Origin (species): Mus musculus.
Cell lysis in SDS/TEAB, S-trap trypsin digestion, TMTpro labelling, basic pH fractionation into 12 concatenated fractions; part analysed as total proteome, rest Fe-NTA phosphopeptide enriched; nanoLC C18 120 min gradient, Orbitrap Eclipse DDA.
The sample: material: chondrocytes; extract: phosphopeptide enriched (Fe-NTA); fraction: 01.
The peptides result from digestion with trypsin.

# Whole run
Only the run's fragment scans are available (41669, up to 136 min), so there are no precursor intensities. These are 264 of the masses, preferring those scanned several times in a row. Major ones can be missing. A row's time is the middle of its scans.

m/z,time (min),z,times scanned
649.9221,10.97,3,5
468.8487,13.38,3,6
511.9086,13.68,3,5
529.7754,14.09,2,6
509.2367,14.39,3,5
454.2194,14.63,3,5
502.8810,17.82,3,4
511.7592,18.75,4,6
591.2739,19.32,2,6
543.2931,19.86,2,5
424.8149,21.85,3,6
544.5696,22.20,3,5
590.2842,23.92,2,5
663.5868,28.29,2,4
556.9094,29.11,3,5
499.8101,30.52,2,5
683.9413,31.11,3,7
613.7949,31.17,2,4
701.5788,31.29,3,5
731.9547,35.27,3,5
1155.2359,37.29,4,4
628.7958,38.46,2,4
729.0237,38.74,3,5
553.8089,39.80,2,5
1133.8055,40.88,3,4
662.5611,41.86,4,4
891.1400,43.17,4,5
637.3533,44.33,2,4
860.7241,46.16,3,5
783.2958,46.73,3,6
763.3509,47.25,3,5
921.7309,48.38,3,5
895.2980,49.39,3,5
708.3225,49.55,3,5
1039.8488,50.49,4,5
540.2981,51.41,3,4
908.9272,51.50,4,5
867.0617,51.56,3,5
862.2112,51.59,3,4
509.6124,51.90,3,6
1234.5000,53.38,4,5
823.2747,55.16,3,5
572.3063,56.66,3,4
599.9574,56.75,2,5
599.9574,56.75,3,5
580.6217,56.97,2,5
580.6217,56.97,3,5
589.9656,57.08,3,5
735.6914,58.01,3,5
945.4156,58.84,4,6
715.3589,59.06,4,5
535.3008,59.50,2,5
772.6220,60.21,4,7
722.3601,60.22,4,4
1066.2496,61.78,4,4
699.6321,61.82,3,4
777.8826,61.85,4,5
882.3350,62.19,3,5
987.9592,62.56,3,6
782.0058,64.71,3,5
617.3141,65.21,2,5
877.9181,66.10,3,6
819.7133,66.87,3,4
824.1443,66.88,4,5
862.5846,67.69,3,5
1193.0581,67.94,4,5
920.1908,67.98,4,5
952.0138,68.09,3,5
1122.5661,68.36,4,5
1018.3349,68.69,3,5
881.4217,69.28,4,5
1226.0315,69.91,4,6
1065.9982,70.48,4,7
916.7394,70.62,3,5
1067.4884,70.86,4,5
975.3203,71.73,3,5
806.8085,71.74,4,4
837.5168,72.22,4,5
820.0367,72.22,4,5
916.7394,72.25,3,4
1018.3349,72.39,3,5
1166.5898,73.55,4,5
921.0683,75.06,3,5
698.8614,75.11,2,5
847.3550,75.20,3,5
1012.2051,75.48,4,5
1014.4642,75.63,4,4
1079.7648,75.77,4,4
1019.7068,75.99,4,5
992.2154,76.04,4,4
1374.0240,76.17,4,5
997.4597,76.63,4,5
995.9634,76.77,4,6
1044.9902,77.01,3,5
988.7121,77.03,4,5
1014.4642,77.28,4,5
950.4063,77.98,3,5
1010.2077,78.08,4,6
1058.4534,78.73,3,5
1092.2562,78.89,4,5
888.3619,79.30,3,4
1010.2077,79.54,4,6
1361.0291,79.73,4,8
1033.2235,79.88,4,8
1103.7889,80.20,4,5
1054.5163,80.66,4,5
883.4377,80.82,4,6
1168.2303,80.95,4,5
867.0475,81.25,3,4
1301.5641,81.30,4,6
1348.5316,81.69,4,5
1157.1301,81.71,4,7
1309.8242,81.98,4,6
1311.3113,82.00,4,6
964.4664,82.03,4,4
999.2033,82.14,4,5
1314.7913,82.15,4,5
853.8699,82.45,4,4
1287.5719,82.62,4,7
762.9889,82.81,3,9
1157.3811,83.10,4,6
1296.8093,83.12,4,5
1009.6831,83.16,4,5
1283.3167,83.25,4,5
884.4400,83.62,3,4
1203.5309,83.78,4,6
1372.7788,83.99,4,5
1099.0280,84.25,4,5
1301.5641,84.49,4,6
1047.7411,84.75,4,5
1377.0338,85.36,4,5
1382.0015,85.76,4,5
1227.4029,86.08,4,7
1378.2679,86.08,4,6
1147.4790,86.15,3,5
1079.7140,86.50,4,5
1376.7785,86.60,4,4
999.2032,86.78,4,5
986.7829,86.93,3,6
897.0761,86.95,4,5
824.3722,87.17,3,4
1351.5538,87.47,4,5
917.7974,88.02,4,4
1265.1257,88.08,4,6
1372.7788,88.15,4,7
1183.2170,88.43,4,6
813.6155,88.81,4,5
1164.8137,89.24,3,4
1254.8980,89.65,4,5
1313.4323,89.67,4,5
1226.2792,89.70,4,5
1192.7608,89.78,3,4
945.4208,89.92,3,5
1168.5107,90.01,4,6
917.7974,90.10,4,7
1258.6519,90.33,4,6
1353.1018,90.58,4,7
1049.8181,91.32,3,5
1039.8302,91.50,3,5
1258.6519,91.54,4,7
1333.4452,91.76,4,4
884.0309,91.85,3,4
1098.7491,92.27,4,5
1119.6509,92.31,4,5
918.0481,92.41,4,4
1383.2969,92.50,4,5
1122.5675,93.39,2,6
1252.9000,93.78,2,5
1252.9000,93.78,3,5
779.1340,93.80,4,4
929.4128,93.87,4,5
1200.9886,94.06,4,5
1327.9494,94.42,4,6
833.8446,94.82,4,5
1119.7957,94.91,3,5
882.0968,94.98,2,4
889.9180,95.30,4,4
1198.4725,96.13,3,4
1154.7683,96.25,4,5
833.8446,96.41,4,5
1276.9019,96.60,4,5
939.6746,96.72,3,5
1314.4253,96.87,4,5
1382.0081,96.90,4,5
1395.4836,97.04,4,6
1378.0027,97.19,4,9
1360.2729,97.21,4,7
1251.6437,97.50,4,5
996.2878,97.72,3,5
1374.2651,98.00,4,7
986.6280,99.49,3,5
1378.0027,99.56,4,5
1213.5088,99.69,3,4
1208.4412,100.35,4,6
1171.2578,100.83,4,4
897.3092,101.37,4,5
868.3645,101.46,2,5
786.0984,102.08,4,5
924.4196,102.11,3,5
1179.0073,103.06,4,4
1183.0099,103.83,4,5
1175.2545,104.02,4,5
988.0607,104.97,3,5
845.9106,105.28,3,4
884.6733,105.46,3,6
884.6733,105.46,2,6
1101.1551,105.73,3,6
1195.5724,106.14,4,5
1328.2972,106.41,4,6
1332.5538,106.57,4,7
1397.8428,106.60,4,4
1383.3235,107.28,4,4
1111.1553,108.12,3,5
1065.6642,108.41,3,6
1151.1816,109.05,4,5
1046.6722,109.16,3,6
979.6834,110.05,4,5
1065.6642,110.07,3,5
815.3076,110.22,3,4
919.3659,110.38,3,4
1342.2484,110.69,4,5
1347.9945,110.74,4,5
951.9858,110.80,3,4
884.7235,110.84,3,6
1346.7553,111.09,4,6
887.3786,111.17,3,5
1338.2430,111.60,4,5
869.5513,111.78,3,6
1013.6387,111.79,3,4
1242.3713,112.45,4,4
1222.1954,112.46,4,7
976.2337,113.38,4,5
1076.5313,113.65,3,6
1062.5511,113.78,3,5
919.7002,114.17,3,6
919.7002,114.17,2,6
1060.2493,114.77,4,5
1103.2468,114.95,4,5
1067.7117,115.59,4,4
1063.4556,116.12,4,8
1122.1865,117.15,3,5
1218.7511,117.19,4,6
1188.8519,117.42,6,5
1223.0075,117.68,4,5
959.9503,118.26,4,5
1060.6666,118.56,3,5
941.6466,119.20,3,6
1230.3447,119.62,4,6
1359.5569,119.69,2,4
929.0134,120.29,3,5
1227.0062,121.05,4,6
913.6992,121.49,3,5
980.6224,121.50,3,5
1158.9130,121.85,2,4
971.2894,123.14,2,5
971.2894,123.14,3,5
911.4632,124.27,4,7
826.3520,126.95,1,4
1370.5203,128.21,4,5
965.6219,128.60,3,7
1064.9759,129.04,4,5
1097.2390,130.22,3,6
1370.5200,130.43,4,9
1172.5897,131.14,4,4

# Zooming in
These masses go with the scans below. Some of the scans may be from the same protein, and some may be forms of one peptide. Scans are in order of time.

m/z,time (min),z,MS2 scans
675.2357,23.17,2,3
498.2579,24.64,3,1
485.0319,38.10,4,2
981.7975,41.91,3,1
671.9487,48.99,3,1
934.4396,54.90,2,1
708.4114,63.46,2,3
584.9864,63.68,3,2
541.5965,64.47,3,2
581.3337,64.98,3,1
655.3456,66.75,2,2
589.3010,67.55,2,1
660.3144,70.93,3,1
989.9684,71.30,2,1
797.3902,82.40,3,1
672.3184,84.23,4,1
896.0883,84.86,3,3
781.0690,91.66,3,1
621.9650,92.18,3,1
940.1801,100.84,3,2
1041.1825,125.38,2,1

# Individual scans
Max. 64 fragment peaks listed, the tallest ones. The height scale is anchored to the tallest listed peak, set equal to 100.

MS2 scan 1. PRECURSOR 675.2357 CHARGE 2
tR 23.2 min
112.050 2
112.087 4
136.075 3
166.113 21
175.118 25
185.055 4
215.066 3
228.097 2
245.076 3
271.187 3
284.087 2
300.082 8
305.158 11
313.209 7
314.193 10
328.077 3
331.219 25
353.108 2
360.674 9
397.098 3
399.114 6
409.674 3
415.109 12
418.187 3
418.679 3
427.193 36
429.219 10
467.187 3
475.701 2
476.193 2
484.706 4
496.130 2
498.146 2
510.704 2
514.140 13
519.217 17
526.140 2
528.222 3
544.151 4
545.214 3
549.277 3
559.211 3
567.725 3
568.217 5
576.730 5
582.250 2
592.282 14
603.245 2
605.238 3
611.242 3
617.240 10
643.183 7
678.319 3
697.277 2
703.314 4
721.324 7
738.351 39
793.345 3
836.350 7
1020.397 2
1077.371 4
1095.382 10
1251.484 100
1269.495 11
Match: [Acetyl]-GDS[Phospho]DDEYDRR
Est. probability: 0.99
Source protein: Serrate RNA effector molecule homolog (Srrt, Q99MR6)
Fragment annotation:
  738.351 y5
  427.193 y6^2
  331.219 y2
  175.118 y1
  519.217 y8-H3PO4^2
  592.282 y4-NH3
  514.140 b5-H3PO4
  429.219 y3-NH3
  314.193 y2-NH3
  360.674 y5-H2O^2
  721.324 y5-NH3
  836.350 y6-NH3
  313.209 y2-H2O
  643.183 b6-H3PO4
  399.114 b4-H3PO4
  576.730 y9-H3PO4^2
  1077.371 b9-H3PO4
  484.706 y7^2
  112.087 R-NH3 immonium
  245.076 internal DE
  136.075 Y immonium
  215.066 b2
  418.679 y6-NH3^2
  418.187 y6-H2O^2
  284.087 b3-H3PO4
  476.193 y7-NH3^2
  475.701 y7-H2O^2

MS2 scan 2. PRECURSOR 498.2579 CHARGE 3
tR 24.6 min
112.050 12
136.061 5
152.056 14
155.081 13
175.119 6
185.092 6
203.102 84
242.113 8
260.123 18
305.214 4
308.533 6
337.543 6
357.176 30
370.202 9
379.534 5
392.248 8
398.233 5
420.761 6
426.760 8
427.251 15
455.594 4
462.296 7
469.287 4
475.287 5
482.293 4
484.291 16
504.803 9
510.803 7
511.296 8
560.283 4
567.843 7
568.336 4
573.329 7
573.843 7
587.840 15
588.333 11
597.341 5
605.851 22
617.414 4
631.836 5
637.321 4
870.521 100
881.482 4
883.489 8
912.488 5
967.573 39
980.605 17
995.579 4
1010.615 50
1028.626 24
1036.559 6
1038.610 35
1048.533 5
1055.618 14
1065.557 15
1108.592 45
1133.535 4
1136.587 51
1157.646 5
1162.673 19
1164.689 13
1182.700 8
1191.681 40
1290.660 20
Match: [TMTpro]-RRPS[Phospho]SPAPGPS
Est. probability: 0.65
Could also be: [TMTpro]-RRPSS[Phospho]PAPGPS (prob. 0.30)
Positional isomers that this scan does not fully resolve.
Source protein: Histone H3-like centromeric protein A (Cenpa, O35216)
Fragment annotation for the leading candidate:
  870.521 b5-H3PO4
  203.102 y2
  1136.587 b7
  1108.592 a7
  967.573 b6-H3PO4
  1038.610 b7-H3PO4
  357.176 y4
  1290.660 b9
  260.123 y3
  484.291 b6-H3PO4^2
  1065.557 b6
  155.081 internal PG
  242.113 y3-H2O
  392.248 b4-H3PO4^2
  185.092 y2-H2O
  1048.533 b6-NH3
  568.336 b8-H3PO4^2
  560.283 b7-NH3^2
  305.214 intact tag
  617.414 b2
  637.321 b9-NH3^2

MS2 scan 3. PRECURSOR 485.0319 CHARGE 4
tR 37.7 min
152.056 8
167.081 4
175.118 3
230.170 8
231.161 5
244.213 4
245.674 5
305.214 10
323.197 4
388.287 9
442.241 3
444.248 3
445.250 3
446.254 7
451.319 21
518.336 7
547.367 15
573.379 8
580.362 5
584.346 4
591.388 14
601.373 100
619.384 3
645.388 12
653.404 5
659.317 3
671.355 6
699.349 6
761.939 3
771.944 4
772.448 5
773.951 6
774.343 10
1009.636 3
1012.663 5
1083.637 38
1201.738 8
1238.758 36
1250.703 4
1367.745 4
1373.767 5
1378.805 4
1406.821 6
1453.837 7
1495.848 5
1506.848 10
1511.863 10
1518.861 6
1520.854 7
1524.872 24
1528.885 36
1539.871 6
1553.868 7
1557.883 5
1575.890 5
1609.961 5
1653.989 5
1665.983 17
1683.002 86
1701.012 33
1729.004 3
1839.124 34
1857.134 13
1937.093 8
Match: [TMTpro]-RGT[Phospho]PEK[TMTpro]EK[TMTpro]
Est. probability: 0.99
Source protein: Isoform 5 of Sorbin and SH3 domain-containing protein 2 (Sorbs2, Q3UTJ2-5) (or a close relative)
Fragment annotation:
  601.373 b3-H3PO4
  1238.758 y5
  451.319 y1
  305.214 intact tag
  1937.093 precursor
  518.336 b2
  699.349 b3
  671.355 a3
  231.161 b1^2
  1012.663 y3
  580.362 y2
  1378.805 y7-H3PO4

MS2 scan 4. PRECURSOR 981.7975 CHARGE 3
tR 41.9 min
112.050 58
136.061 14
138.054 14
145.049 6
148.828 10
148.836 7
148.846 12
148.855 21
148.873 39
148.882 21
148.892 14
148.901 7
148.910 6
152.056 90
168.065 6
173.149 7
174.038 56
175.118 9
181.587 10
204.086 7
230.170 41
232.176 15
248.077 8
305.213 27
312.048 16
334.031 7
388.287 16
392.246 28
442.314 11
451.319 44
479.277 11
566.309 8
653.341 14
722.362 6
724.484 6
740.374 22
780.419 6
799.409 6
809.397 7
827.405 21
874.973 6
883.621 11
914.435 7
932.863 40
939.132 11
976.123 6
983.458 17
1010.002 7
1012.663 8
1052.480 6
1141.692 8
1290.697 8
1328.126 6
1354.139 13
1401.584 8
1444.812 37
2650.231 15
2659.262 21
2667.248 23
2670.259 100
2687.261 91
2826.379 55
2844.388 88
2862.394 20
Match: [TMTpro]-SSSSSSSS[Phospho]SSEDSSEEEK[TMTpro]K[TMTpro]
Est. probability: 0.45
Could also be: [TMTpro]-SSSSSSSSSS[Phospho]EDSSEEEK[TMTpro]K[TMTpro] (prob. 0.25); [TMTpro]-SSSSSSSSS[Phospho]SEDSSEEEK[TMTpro]K[TMTpro] (prob. 0.25)
Positional isomers that this scan does not fully resolve.
Source protein: Nucleolar and coiled-body phosphoprotein 1 (Nolc1, E9Q5C9)
Fragment annotation for the leading candidate:
  451.319 y1
  1444.812 y7
  392.246 b1
  305.213 intact tag
  740.374 b5
  827.405 b6
  983.458 b8-H3PO4
  653.341 b4
  479.277 b2
  883.621 y2
  442.314 y2^2
  566.309 b3
  1401.584 b12-H3PO4
  1012.663 y3
  809.397 b6-H2O
  1010.002 y13-H3PO4^2
  914.435 b7
  976.123 precursor-NH3^3
  780.419 y8^2
  799.409 a6
  722.362 b5-H2O

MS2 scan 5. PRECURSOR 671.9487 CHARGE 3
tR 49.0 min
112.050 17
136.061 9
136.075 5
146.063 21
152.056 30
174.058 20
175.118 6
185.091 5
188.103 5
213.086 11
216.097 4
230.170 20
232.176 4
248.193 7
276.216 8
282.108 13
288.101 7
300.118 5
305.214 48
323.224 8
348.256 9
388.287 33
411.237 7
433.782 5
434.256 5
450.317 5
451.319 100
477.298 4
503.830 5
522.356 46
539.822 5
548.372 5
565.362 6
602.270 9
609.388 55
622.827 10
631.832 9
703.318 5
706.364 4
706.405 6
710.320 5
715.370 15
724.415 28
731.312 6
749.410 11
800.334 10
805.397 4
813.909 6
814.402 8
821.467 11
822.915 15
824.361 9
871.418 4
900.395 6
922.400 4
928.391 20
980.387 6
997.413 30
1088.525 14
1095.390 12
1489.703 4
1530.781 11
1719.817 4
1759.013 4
Match: [Acetyl]-MNTGRES[Phospho]QS[Phospho]PDSAK[TMTpro]
Est. probability: 0.99
Source protein: a variant or close relative of Isoform 5 of Sorbin and SH3 domain-containing protein 2 (Sorbs2, Q3UTJ2-5)
Fragment annotation:
  451.319 y1
  609.388 y3
  305.214 intact tag
  522.356 y2
  724.415 y4
  146.063 a1
  928.391 b8-H3PO4
  174.058 b1
  282.108 internal PDS-H2O
  1095.390 b9-H3PO4
  821.467 y5
  213.086 internal PD
  800.334 b7-H3PO4
  602.270 b5
  411.237 y5^2
  288.101 b2
  731.312 b6
  706.405 y4-H2O
  703.318 a6
  300.118 internal PDS
  185.091 internal PD-CO
  188.103 internal NT-CO
  216.097 internal NT

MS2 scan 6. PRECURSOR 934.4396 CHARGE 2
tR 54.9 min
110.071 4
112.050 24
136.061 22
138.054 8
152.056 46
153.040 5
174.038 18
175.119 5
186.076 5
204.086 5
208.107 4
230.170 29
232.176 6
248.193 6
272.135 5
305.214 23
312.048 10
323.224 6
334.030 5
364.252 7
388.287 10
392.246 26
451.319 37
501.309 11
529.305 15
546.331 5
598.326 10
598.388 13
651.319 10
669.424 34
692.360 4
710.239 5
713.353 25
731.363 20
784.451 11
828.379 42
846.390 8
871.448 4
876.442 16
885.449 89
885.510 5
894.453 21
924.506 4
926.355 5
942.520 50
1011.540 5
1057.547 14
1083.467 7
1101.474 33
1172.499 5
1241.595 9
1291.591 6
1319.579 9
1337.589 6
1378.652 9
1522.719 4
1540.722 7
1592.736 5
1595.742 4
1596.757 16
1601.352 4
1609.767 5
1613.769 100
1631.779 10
Match: [TMTpro]-SHS[Phospho]DN[Deamidated]GTDAFK[TMTpro]
Est. probability: 0.90
Source protein: Isoform 5 of Sorbin and SH3 domain-containing protein 2 (Sorbs2, Q3UTJ2-5) (or a close relative)
Fragment annotation:
  885.449 precursor-H3PO4^2
  942.520 y6
  828.379 b5-H3PO4
  451.319 y1
  669.424 y3
  1101.474 b8-H3PO4
  392.246 b1
  713.353 b4-H3PO4
  305.214 intact tag
  529.305 b2
  1057.547 y7
  598.388 y2
  784.451 y4
  501.309 a2
  598.326 b3-H3PO4
  1241.595 y9-H3PO4
  1319.579 b10-H3PO4
  1378.652 y10-H3PO4
  364.252 a1
  926.355 b5
  110.071 H immonium
  924.506 y6-H2O

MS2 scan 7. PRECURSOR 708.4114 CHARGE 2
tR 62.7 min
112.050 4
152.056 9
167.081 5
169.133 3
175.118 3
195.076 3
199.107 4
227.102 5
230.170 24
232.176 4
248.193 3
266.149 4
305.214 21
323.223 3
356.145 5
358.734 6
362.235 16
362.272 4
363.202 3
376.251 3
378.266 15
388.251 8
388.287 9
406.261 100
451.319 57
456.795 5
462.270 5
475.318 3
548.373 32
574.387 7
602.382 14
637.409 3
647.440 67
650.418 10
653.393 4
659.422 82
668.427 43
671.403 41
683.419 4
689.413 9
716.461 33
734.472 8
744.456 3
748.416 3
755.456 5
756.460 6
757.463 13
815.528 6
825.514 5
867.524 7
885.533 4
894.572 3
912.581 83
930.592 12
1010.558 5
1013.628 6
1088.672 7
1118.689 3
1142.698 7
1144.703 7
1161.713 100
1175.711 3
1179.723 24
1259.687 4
Match: [TMTpro]-TPVS[Phospho]PVK[TMTpro]
Est. probability: 0.99
Source protein: Ribosomal protein S6 kinase beta-1 (Rps6kb1, Q8BSK8)
Fragment annotation:
  406.261 b1
  912.581 y6-H3PO4
  659.422 precursor-H3PO4^2
  647.440 y3
  451.319 y1
  671.403 b4-H3PO4
  716.461 y4-H3PO4
  305.214 intact tag
  378.266 a1
  602.382 b3
  574.387 a3
  867.524 b6-H3PO4
  358.734 y4-H3PO4^2
  815.528 y5-H3PO4
  456.795 y6-H3PO4^2
  1010.558 y6
  475.318 a2

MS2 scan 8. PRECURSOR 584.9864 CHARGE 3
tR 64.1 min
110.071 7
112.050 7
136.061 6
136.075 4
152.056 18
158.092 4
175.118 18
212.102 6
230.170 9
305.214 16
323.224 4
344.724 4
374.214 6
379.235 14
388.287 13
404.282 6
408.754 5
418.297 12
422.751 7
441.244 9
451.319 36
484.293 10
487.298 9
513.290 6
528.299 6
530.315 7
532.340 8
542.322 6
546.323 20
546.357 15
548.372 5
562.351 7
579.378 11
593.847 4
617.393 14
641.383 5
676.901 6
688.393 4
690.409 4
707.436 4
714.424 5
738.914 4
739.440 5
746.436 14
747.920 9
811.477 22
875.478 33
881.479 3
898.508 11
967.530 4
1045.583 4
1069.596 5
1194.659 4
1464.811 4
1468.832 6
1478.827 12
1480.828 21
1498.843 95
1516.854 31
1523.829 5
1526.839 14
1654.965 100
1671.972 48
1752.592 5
Match: [TMTpro]-RVQS[Phospho]SPNLLAAGR
Est. probability: 0.99
Source protein: Isoform 5 of Sorbin and SH3 domain-containing protein 2 (Sorbs2, Q3UTJ2-5) (or a close relative)
Fragment annotation:
  811.477 y8
  175.118 y1
  305.214 intact tag
  379.235 b4-H3PO4^2
  898.508 y9
  487.298 y5
  441.244 y9-NH3^2
  422.751 b5-H3PO4^2
  374.214 y4
  676.901 b10-H3PO4^2
  528.299 b7-H3PO4^2
  641.383 b9-H3PO4^2
  714.424 y7
  967.530 y10-H3PO4
  344.724 b3^2
  158.092 y1-NH3
  1194.659 y12-H3PO4
  881.479 y9-NH3

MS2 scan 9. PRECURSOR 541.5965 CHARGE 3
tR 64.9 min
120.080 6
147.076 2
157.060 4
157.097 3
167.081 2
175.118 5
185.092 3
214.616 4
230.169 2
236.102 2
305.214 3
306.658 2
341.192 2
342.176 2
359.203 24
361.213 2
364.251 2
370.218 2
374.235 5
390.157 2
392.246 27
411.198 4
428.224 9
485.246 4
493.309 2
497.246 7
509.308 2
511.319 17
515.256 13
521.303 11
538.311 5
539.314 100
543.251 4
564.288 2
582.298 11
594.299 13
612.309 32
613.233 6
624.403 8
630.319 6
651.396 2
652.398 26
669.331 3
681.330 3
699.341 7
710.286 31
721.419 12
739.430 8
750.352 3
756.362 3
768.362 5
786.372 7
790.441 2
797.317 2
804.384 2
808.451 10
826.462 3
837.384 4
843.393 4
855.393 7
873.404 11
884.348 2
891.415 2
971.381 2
Match: [TMTpro]-SFISSSPSS[Phospho]PSR
Est. probability: 0.98
Source protein: Isoform 5 of Sorbin and SH3 domain-containing protein 2 (Sorbs2, Q3UTJ2-5) (or a close relative)
Fragment annotation:
  539.314 b2
  612.309 y6-H3PO4
  710.286 y6
  392.246 b1
  652.398 b3
  359.203 y3
  511.319 a2
  515.256 y5-H3PO4
  721.419 b4-H2O
  521.303 b2-H2O
  873.404 y9-H3PO4
  808.451 b5-H2O
  428.224 y4-H3PO4
  739.430 b4
  624.403 a3
  786.372 y8-H3PO4
  699.341 y7-H3PO4
  120.080 F immonium
  613.233 y5
  175.118 y1
  214.616 y4-H3PO4^2
  826.462 b5
  305.214 intact tag
  157.097 internal SP-CO
  185.092 internal SP
  390.157 y7-H2O^2
  341.192 y3-H2O
  971.381 y9
  797.317 y7
  342.176 y3-NH3
  167.081 internal SP-H2O
  884.348 y8
  364.251 a1
  306.658 y6-H3PO4^2

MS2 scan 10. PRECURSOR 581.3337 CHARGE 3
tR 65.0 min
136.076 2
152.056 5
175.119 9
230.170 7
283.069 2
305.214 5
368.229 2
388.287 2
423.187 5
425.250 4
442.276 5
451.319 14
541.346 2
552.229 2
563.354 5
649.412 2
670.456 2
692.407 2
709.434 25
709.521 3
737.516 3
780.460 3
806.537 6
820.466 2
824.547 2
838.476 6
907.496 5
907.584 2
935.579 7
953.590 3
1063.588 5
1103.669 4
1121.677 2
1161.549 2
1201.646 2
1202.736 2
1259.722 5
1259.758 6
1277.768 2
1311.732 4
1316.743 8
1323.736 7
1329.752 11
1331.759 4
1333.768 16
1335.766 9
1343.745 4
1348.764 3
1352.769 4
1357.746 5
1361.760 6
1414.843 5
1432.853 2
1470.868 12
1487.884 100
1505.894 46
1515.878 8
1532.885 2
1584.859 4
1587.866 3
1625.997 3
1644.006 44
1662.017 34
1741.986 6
Match: [TMTpro]-K[TMTpro]S[Phospho]EPAVGPLR
Est. probability: 0.99
Source protein: Isoform 5 of Sorbin and SH3 domain-containing protein 2 (Sorbs2, Q3UTJ2-5) (or a close relative)
Fragment annotation:
  709.434 y7
  175.119 y1
  935.579 b3-H3PO4
  1741.986 precursor
  838.476 y8
  806.537 b2-H3PO4
  1259.758 b7-H3PO4
  305.214 intact tag
  907.496 y9-H3PO4
  442.276 y4
  1357.746 b7
  425.250 y4-NH3
  1103.669 b5-H3PO4
  737.516 b1
  709.521 a1
  1202.736 b6-H3PO4
  368.229 y3-NH3
  1201.646 b5
  541.346 y5
  820.466 y8-H2O
  692.407 y7-NH3

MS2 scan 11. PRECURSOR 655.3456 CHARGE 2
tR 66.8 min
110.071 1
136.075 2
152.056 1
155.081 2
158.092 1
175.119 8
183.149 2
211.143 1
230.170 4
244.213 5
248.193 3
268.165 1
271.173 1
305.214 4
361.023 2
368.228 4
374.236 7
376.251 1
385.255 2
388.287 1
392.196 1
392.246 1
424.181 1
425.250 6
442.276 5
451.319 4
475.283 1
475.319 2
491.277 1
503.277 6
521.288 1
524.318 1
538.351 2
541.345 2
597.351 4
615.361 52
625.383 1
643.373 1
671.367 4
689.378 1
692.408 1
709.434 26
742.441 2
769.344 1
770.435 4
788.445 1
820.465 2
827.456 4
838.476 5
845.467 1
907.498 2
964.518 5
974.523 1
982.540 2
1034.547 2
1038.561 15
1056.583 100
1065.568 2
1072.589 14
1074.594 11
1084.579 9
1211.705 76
Relative to scan 10, this peptide measures about 432.30 Da lighter. Recurring here: that scan's y1, y4, y5, y7 and y8. Moved by the same mass: scan 10's b5 to 769.344 (b4 here).
Match: [TMTpro]-S[Phospho]EPAVGPLR
Est. probability: 0.99
Source protein: Isoform 5 of Sorbin and SH3 domain-containing protein 2 (Sorbs2, Q3UTJ2-5) (or a close relative)
Fragment annotation:
  709.434 y7
  175.119 y1
  425.250 y4-NH3
  503.277 b2-H3PO4
  442.276 y4
  838.476 y8
  671.367 b4-H3PO4
  770.435 b5-H3PO4
  305.214 intact tag
  827.456 b6-H3PO4
  368.228 y3-NH3
  820.465 y8-H2O
  385.255 y3
  541.345 y5
  158.092 y1-NH3
  271.173 y5^2
  524.318 y5-NH3
  769.344 b4
  692.408 y7-NH3

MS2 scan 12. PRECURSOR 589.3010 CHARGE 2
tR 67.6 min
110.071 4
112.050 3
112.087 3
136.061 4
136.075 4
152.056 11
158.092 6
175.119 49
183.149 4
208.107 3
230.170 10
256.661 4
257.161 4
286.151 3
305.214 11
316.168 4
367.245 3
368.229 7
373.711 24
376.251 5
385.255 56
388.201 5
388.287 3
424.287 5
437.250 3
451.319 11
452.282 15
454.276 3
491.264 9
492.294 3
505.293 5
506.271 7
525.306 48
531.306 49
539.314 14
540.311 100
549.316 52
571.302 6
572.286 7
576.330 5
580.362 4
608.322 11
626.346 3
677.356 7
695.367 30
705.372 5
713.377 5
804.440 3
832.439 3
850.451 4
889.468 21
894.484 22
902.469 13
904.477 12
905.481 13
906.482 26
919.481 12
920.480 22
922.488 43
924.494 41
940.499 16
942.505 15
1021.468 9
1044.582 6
Match: [TMTpro]-FSSS[Phospho]PLR
Est. probability: 0.95
Source protein: Retinoblastoma-associated protein (Rb1, P13405)
Fragment annotation:
  540.311 precursor-H3PO4^2
  385.255 y3
  175.119 y1
  695.367 b4-H3PO4
  452.282 b1
  539.314 b2
  305.214 intact tag
  368.229 y3-NH3
  158.092 y1-NH3
  424.287 a1
  367.245 y3-H2O
  454.276 y4-H3PO4
  112.087 R-NH3 immonium
  626.346 b3

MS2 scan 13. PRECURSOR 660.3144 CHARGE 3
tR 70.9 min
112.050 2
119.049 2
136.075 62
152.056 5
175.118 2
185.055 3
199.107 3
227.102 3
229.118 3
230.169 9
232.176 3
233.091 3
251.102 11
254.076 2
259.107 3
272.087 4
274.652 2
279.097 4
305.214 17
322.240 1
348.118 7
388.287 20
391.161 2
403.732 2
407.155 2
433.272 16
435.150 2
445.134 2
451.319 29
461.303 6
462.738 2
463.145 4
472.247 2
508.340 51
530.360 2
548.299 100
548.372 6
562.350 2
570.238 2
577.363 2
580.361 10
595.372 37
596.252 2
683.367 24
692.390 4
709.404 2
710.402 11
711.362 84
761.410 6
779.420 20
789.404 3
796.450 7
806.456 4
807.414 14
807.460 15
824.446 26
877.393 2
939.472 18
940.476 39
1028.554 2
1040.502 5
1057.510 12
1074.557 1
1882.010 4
Match: [TMTpro]-QDYIDYS[Phospho]DSGK[TMTpro]
Est. probability: 0.99
Source protein: H/ACA ribonucleoprotein complex subunit DKC1 (Dkc1, Q9ESX5)
Fragment annotation:
  548.299 b2
  711.362 b3
  136.075 Y immonium
  508.340 y2
  595.372 y3
  451.319 y1
  824.446 b4
  683.367 a3
  779.420 y5-H3PO4
  939.472 b5
  305.214 intact tag
  433.272 b1
  807.414 b4-NH3
  1057.510 y7-H3PO4
  251.102 internal DY-CO
  710.402 y4
  796.450 a4
  279.097 internal DY
  692.390 y4-H2O
  229.118 internal ID
  877.393 y5
  577.363 y3-H2O

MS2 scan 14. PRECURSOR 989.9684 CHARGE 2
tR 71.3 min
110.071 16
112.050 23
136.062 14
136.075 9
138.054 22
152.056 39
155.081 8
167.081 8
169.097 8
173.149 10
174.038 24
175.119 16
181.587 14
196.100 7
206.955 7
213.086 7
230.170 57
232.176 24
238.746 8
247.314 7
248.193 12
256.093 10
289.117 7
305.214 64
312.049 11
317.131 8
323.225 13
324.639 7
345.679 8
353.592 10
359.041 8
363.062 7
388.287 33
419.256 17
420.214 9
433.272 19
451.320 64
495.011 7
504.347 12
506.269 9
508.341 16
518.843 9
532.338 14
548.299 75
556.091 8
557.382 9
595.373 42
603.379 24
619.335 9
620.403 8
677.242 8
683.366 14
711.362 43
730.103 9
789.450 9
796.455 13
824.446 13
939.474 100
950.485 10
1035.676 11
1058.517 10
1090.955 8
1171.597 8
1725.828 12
Same neutral mass as scan 13, in a different charge state and at about the same time. Recurring here: that scan's b1, b2, b3, b4, b5, y1, y2 and y3.
Match: [TMTpro]-QDYIDYS[Phospho]DSGK[TMTpro]
Est. probability: 0.60
Could also be: [TMTpro]-QDYIDY[Phospho]SDSGK[TMTpro] (prob. 0.40)
Positional isomers that this scan does not fully resolve.
Source protein: H/ACA ribonucleoprotein complex subunit DKC1 (Dkc1, Q9ESX5)
Fragment annotation for the leading candidate:
  939.474 b5
  548.299 b2
  305.214 intact tag
  451.320 y1
  711.362 b3
  595.373 y3
  433.272 b1
  508.341 y2
  683.366 a3
  796.455 a4
  824.446 b4
  136.075 Y immonium

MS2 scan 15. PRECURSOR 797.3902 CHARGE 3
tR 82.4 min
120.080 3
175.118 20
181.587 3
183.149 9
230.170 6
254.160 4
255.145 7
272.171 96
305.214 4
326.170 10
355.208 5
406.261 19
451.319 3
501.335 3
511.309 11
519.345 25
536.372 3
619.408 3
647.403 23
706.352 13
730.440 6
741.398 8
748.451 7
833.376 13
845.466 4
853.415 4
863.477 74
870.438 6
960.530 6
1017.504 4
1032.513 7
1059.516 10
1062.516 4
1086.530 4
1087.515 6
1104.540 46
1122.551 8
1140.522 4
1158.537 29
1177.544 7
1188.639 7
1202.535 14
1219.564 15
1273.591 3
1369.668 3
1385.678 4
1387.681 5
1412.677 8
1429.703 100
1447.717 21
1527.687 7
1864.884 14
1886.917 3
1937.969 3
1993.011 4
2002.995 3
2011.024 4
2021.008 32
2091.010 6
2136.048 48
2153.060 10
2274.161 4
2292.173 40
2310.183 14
Match: [TMTpro]-TLQTDPIDSFETERT[Phospho]PR
Est. probability: 0.99
Source protein: Retinoblastoma-associated protein (Rb1, P13405)
Fragment annotation:
  1429.703 y12-H3PO4
  272.171 y2
  863.477 b5
  1104.540 y9-H3PO4
  2021.008 b15-H3PO4
  519.345 b2
  647.403 b3
  175.118 y1
  406.261 b1
  1219.564 y10-H3PO4
  511.309 y4-H3PO4
  326.170 internal DPI
  741.398 y6-H3PO4
  748.451 b4
  1527.687 y12
  255.145 y2-NH3
  1188.639 b8
  870.438 y7-H3PO4
  730.440 b4-H2O
  960.530 b6
  355.208 y3-H3PO4
  305.214 intact tag
  845.466 b5-H2O
  254.160 y2-H2O
  1017.504 y8-H3PO4
  1937.969 b14
  1886.917 y16-H3PO4
  120.080 F immonium
  619.408 a3
  501.335 b2-H2O

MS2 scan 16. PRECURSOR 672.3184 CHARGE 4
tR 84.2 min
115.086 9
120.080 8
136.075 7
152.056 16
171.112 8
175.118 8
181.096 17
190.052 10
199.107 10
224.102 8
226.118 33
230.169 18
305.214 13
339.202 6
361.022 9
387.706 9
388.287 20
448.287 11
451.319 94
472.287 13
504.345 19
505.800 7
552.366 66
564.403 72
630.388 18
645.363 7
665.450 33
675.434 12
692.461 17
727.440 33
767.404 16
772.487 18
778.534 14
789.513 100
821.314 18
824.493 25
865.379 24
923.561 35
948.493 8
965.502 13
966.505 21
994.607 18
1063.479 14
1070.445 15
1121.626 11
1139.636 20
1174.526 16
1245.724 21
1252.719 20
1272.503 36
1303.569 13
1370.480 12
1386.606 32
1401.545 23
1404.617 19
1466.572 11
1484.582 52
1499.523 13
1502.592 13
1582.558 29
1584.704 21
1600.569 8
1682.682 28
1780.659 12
Match: [TMTpro]-RDS[Phospho]ES[Phospho]ESDETPTVPQLK[TMTpro]
Est. probability: 0.85
Could also be: [TMTpro]-RDS[Phospho]ESES[Phospho]DETPTVPQLK[TMTpro] (prob. 0.10)
Positional isomers that this scan does not fully resolve.
Source protein: H/ACA ribonucleoprotein complex subunit DKC1 (Dkc1, Q9ESX5)
Fragment annotation for the leading candidate:
  789.513 y4
  451.319 y1
  564.403 y2
  1272.503 b8-H3PO4
  1582.558 b10-H2O
  1401.545 b9-H3PO4
  772.487 y4-NH3
  692.461 y3
  1070.445 b6-H3PO4
  1502.592 b10-H3PO4
  1499.523 b9
  305.214 intact tag
  1780.659 b12-H2O
  1370.480 b8
  675.434 y3-NH3
  387.706 b4-H3PO4^2
  1600.569 b10
  645.363 b3-H3PO4
  339.202 internal PQL

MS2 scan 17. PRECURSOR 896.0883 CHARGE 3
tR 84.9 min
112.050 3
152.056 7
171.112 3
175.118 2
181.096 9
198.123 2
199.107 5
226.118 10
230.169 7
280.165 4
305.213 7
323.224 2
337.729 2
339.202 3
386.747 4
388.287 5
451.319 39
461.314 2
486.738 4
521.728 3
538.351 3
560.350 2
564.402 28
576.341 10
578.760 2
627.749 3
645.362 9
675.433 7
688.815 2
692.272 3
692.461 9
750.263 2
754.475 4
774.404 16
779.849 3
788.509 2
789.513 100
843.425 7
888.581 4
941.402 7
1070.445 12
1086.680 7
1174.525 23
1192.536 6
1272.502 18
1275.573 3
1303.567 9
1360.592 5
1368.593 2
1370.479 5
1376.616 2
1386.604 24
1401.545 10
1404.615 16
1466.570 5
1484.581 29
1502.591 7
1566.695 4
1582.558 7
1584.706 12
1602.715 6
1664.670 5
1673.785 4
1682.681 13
Same neutral mass as scan 16, in a different charge state. The peaks in common include scan 16's b8, y1, y2, y3 and y4.
Match: [TMTpro]-RDS[Phospho]ES[Phospho]ESDETPTVPQLK[TMTpro]
Est. probability: 0.95
Source protein: H/ACA ribonucleoprotein complex subunit DKC1 (Dkc1, Q9ESX5)
Fragment annotation:
  789.513 y4
  451.319 y1
  564.402 y2
  1272.502 b8-H3PO4
  774.404 b4-H3PO4
  1070.445 b6-H3PO4
  1401.545 b9-H3PO4
  226.118 internal PQ
  576.341 b2
  645.362 b3-H3PO4
  181.096 internal TP-H2O
  692.461 y3
  1582.558 b10-H2O
  941.402 b5-H3PO4
  1086.680 y7
  305.213 intact tag
  1502.591 b10-H3PO4
  675.433 y3-NH3
  1370.479 b8
  199.107 internal TP
  888.581 y5
  386.747 y4-NH3^2
  171.112 internal TP-CO
  339.202 internal PQL
  750.263 b9^2
  461.314 b1
  198.123 internal PQ-CO

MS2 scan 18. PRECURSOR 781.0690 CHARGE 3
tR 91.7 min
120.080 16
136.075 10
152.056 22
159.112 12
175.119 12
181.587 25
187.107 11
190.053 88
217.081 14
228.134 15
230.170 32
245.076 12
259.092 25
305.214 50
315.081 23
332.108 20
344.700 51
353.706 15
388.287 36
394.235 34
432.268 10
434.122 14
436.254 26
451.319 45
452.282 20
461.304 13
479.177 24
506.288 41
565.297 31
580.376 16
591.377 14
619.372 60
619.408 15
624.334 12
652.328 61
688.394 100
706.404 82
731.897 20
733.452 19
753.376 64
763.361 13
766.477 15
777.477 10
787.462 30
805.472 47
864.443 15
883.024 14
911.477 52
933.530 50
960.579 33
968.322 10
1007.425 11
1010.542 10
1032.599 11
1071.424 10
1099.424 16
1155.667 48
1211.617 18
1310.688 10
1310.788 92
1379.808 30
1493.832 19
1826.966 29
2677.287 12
Match: [TMTpro]-GGSISVQVNSVK[TMTpro]FDS[Phospho]E
Est. probability: 0.99
Source protein: Nucleolar and coiled-body phosphoprotein 1 (Nolc1, E9Q5C9)
Fragment annotation:
  688.394 b5-H2O
  706.404 b5
  619.372 b4
  911.477 y5-H3PO4
  933.530 b7
  305.214 intact tag
  805.472 b6
  506.288 b3
  787.462 b6-H2O
  479.177 y4-H3PO4
  332.108 y3-H3PO4
  733.452 internal NSVK[TMTpro]
  1211.617 y8-H3PO4
  120.080 F immonium
  766.477 internal SVK[TMTpro]F
  619.408 internal SVK[TMTpro]
  217.081 y2-H3PO4
  591.377 a4
  883.024 b12^2
  1032.599 b8
  777.477 a6
  1310.688 y9-H3PO4
  1010.542 y6-H3PO4

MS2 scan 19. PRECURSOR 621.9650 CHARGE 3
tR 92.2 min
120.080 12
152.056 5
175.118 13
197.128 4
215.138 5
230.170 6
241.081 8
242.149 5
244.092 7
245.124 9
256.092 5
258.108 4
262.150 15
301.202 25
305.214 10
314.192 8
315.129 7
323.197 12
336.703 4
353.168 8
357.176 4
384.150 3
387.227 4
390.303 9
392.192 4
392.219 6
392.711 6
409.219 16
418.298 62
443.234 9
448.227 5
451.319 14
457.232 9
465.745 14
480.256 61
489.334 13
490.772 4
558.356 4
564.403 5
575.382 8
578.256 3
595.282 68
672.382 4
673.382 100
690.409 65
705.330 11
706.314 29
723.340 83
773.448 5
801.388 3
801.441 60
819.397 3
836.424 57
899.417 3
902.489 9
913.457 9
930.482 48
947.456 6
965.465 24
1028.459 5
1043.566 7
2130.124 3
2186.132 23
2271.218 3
Match: [TMTpro]-LAS[Phospho]DQELQDAFSR
Est. probability: 0.99
Source protein: Probable rRNA-processing protein EBP2 (Ebna1bp2, Q9D903)
Fragment annotation:
  673.382 b4-H3PO4
  723.340 y6
  595.282 y5
  418.298 b1
  480.256 y4
  801.441 b5-H3PO4
  836.424 y7
  930.482 b6-H3PO4
  706.314 y6-NH3
  965.465 y8
  409.219 y3
  262.150 y2
  489.334 b2
  175.118 y1
  120.080 F immonium
  705.330 y6-H2O
  305.214 intact tag
  245.124 y2-NH3
  390.303 a1
  353.168 y6-H2O^2
  244.092 internal DQ
  1043.566 b7-H3PO4
  315.129 internal QDA
  947.456 y8-H2O
  1028.459 b6
  242.149 internal LQ
  357.176 internal LQD
  258.108 internal QE
  558.356 b3-H3PO4
  392.192 y3-NH3
  578.256 y5-NH3
  899.417 b5
  819.397 y7-NH3

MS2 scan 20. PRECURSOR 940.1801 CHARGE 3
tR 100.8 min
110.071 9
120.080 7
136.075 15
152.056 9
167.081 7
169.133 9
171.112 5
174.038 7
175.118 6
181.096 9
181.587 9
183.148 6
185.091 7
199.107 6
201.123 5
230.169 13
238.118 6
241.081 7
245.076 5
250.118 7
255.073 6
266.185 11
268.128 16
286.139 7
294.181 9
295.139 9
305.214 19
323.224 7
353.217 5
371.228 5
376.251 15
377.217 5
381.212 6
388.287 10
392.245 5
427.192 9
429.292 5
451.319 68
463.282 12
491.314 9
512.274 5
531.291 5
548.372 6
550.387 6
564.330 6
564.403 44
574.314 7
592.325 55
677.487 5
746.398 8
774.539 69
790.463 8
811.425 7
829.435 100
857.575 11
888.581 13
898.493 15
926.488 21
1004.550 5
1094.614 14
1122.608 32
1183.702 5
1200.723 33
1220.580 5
Match: [TMTpro]-ASEPGT[Phospho]PPVPTSLPSQNPILK[TMTpro]
Est. probability: 0.99
Source protein: Serrate RNA effector molecule homolog (Srrt, Q99MR6)
Fragment annotation:
  829.435 b6-H3PO4
  774.539 y4
  451.319 y1
  592.325 b3
  564.403 y2
  1200.723 y8
  1122.608 b9-H3PO4
  926.488 b7-H3PO4
  305.214 intact tag
  268.128 internal PTS-H2O
  376.251 b1
  888.581 y5
  463.282 b2
  427.192 internal PSQN
  181.096 internal PT-H2O
  294.181 internal PPV
  746.398 b5
  167.081 internal PS-H2O
  574.314 b3-H2O
  185.091 internal PS
  286.139 internal PTS
  564.330 a3
  199.107 internal PT
  1220.580 b9
  1183.702 y8-NH3
  171.112 internal PT-CO
  677.487 y3
  201.123 internal SL

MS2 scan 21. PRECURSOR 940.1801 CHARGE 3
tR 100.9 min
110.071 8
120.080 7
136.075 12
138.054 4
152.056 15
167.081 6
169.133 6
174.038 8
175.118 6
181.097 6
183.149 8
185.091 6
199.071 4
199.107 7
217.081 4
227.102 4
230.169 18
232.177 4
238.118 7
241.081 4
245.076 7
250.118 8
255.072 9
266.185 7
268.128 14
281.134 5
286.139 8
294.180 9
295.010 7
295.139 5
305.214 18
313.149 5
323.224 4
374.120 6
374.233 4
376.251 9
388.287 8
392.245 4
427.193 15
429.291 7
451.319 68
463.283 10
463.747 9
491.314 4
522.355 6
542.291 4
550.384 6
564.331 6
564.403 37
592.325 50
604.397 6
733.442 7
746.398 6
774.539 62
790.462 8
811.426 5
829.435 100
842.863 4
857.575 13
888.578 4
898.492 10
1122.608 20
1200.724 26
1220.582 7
The same precursor as scan 20 and at about the same time. The peaks in common include scan 20's b3, b5, b9, y1, y2, y4, y5 and y8.
Match: [TMTpro]-ASEPGT[Phospho]PPVPTSLPSQNPILK[TMTpro]
Est. probability: 0.99
Source protein: Serrate RNA effector molecule homolog (Srrt, Q99MR6)
Fragment annotation:
  829.435 b6-H3PO4
  451.319 y1
  774.539 y4
  592.325 b3
  564.403 y2
  1200.724 y8
  1122.608 b9-H3PO4
  305.214 intact tag
  427.193 internal PSQN
  268.128 internal PTS-H2O
  463.283 b2
  376.251 b1
  294.180 internal PPV
  286.139 internal PTS
  1220.582 b9
  199.107 internal PT
  746.398 b5
  167.081 internal PS-H2O
  181.097 internal PT-H2O
  564.331 a3
  185.091 internal PS
  295.139 internal PSQ-H2O
  313.149 internal PSQ
  227.102 internal EP
  199.071 internal SE-H2O
  217.081 internal SE
  888.578 y5

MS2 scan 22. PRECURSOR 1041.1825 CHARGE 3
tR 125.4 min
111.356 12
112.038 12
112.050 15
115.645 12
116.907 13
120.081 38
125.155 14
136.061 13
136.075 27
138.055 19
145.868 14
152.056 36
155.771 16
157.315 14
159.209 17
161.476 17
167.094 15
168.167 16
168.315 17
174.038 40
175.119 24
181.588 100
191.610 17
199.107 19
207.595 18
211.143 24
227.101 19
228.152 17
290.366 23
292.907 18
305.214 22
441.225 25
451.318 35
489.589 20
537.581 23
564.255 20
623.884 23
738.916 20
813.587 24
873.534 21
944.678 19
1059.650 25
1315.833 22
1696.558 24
Match: unidentified

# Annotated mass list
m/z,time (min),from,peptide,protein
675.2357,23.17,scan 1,[Acetyl]-GDS[Phospho]DDEYDRR,Srrt
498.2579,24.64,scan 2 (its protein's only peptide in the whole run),[TMTpro]-RRPS[Phospho]SPAPGPS (site uncertain),Cenpa (rests on one peptide)
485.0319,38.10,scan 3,[TMTpro]-RGT[Phospho]PEK[TMTpro]EK[TMTpro],Sorbs2 (or a close relative)
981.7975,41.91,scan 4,[TMTpro]-SSSSSSSS[Phospho]SSEDSSEEEK[TMTpro]K[TMTpro] (site uncertain),Nolc1
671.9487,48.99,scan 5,[Acetyl]-MNTGRES[Phospho]QS[Phospho]PDSAK[TMTpro],a variant or close relative of Sorbs2
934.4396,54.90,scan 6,[TMTpro]-SHS[Phospho]DN[Deamidated]GTDAFK[TMTpro],Sorbs2 (or a close relative)
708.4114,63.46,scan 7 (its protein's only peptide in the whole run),[TMTpro]-TPVS[Phospho]PVK[TMTpro],Rps6kb1 (rests on one peptide)
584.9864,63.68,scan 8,[TMTpro]-RVQS[Phospho]SPNLLAAGR,Sorbs2 (or a close relative)
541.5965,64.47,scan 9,[TMTpro]-SFISSSPSS[Phospho]PSR,Sorbs2 (or a close relative)
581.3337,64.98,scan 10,[TMTpro]-K[TMTpro]S[Phospho]EPAVGPLR,Sorbs2 (or a close relative)
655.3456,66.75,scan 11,[TMTpro]-S[Phospho]EPAVGPLR,Sorbs2 (or a close relative)
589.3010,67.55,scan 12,[TMTpro]-FSSS[Phospho]PLR,Rb1
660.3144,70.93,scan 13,[TMTpro]-QDYIDYS[Phospho]DSGK[TMTpro],Dkc1
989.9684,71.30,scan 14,[TMTpro]-QDYIDYS[Phospho]DSGK[TMTpro] (site uncertain),Dkc1
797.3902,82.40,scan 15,[TMTpro]-TLQTDPIDSFETERT[Phospho]PR,Rb1
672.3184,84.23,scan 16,[TMTpro]-RDS[Phospho]ES[Phospho]ESDETPTVPQLK[TMTpro] (site uncertain),Dkc1
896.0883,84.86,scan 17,[TMTpro]-RDS[Phospho]ES[Phospho]ESDETPTVPQLK[TMTpro],Dkc1
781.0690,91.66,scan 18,[TMTpro]-GGSISVQVNSVK[TMTpro]FDS[Phospho]E,Nolc1
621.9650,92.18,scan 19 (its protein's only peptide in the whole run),[TMTpro]-LAS[Phospho]DQELQDAFSR,Ebna1bp2 (rests on one peptide)
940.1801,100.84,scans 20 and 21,[TMTpro]-ASEPGT[Phospho]PPVPTSLPSQNPILK[TMTpro],Srrt
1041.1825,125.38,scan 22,unassigned,-

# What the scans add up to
- Scans 1, 20 and 21: 2 peptides of Serrate RNA effector molecule homolog (Srrt, Q99MR6). These scans cover residues 2-11 and 538-558 of its 875 residues.
- Scans 3, 5, 6, 8, 9, 10 and 11: 7 peptides of Isoform 5 of Sorbin and SH3 domain-containing protein 2 (Sorbs2, Q3UTJ2-5) or of its close relatives.
- Scans 4 and 18: 2 peptides of Nucleolar and coiled-body phosphoprotein 1 (Nolc1, E9Q5C9). These scans cover residues 515-533 and 687-702 of its 702 residues.
- Scans 12 and 15: 2 peptides of Retinoblastoma-associated protein (Rb1, P13405). These scans cover residues 336-352 and 785-791 of its 921 residues.
- Scans 13, 14, 16 and 17: 2 peptides of H/ACA ribonucleoprotein complex subunit DKC1 (Dkc1, Q9ESX5). These scans cover residues 414-424 and 449-465 of its 509 residues.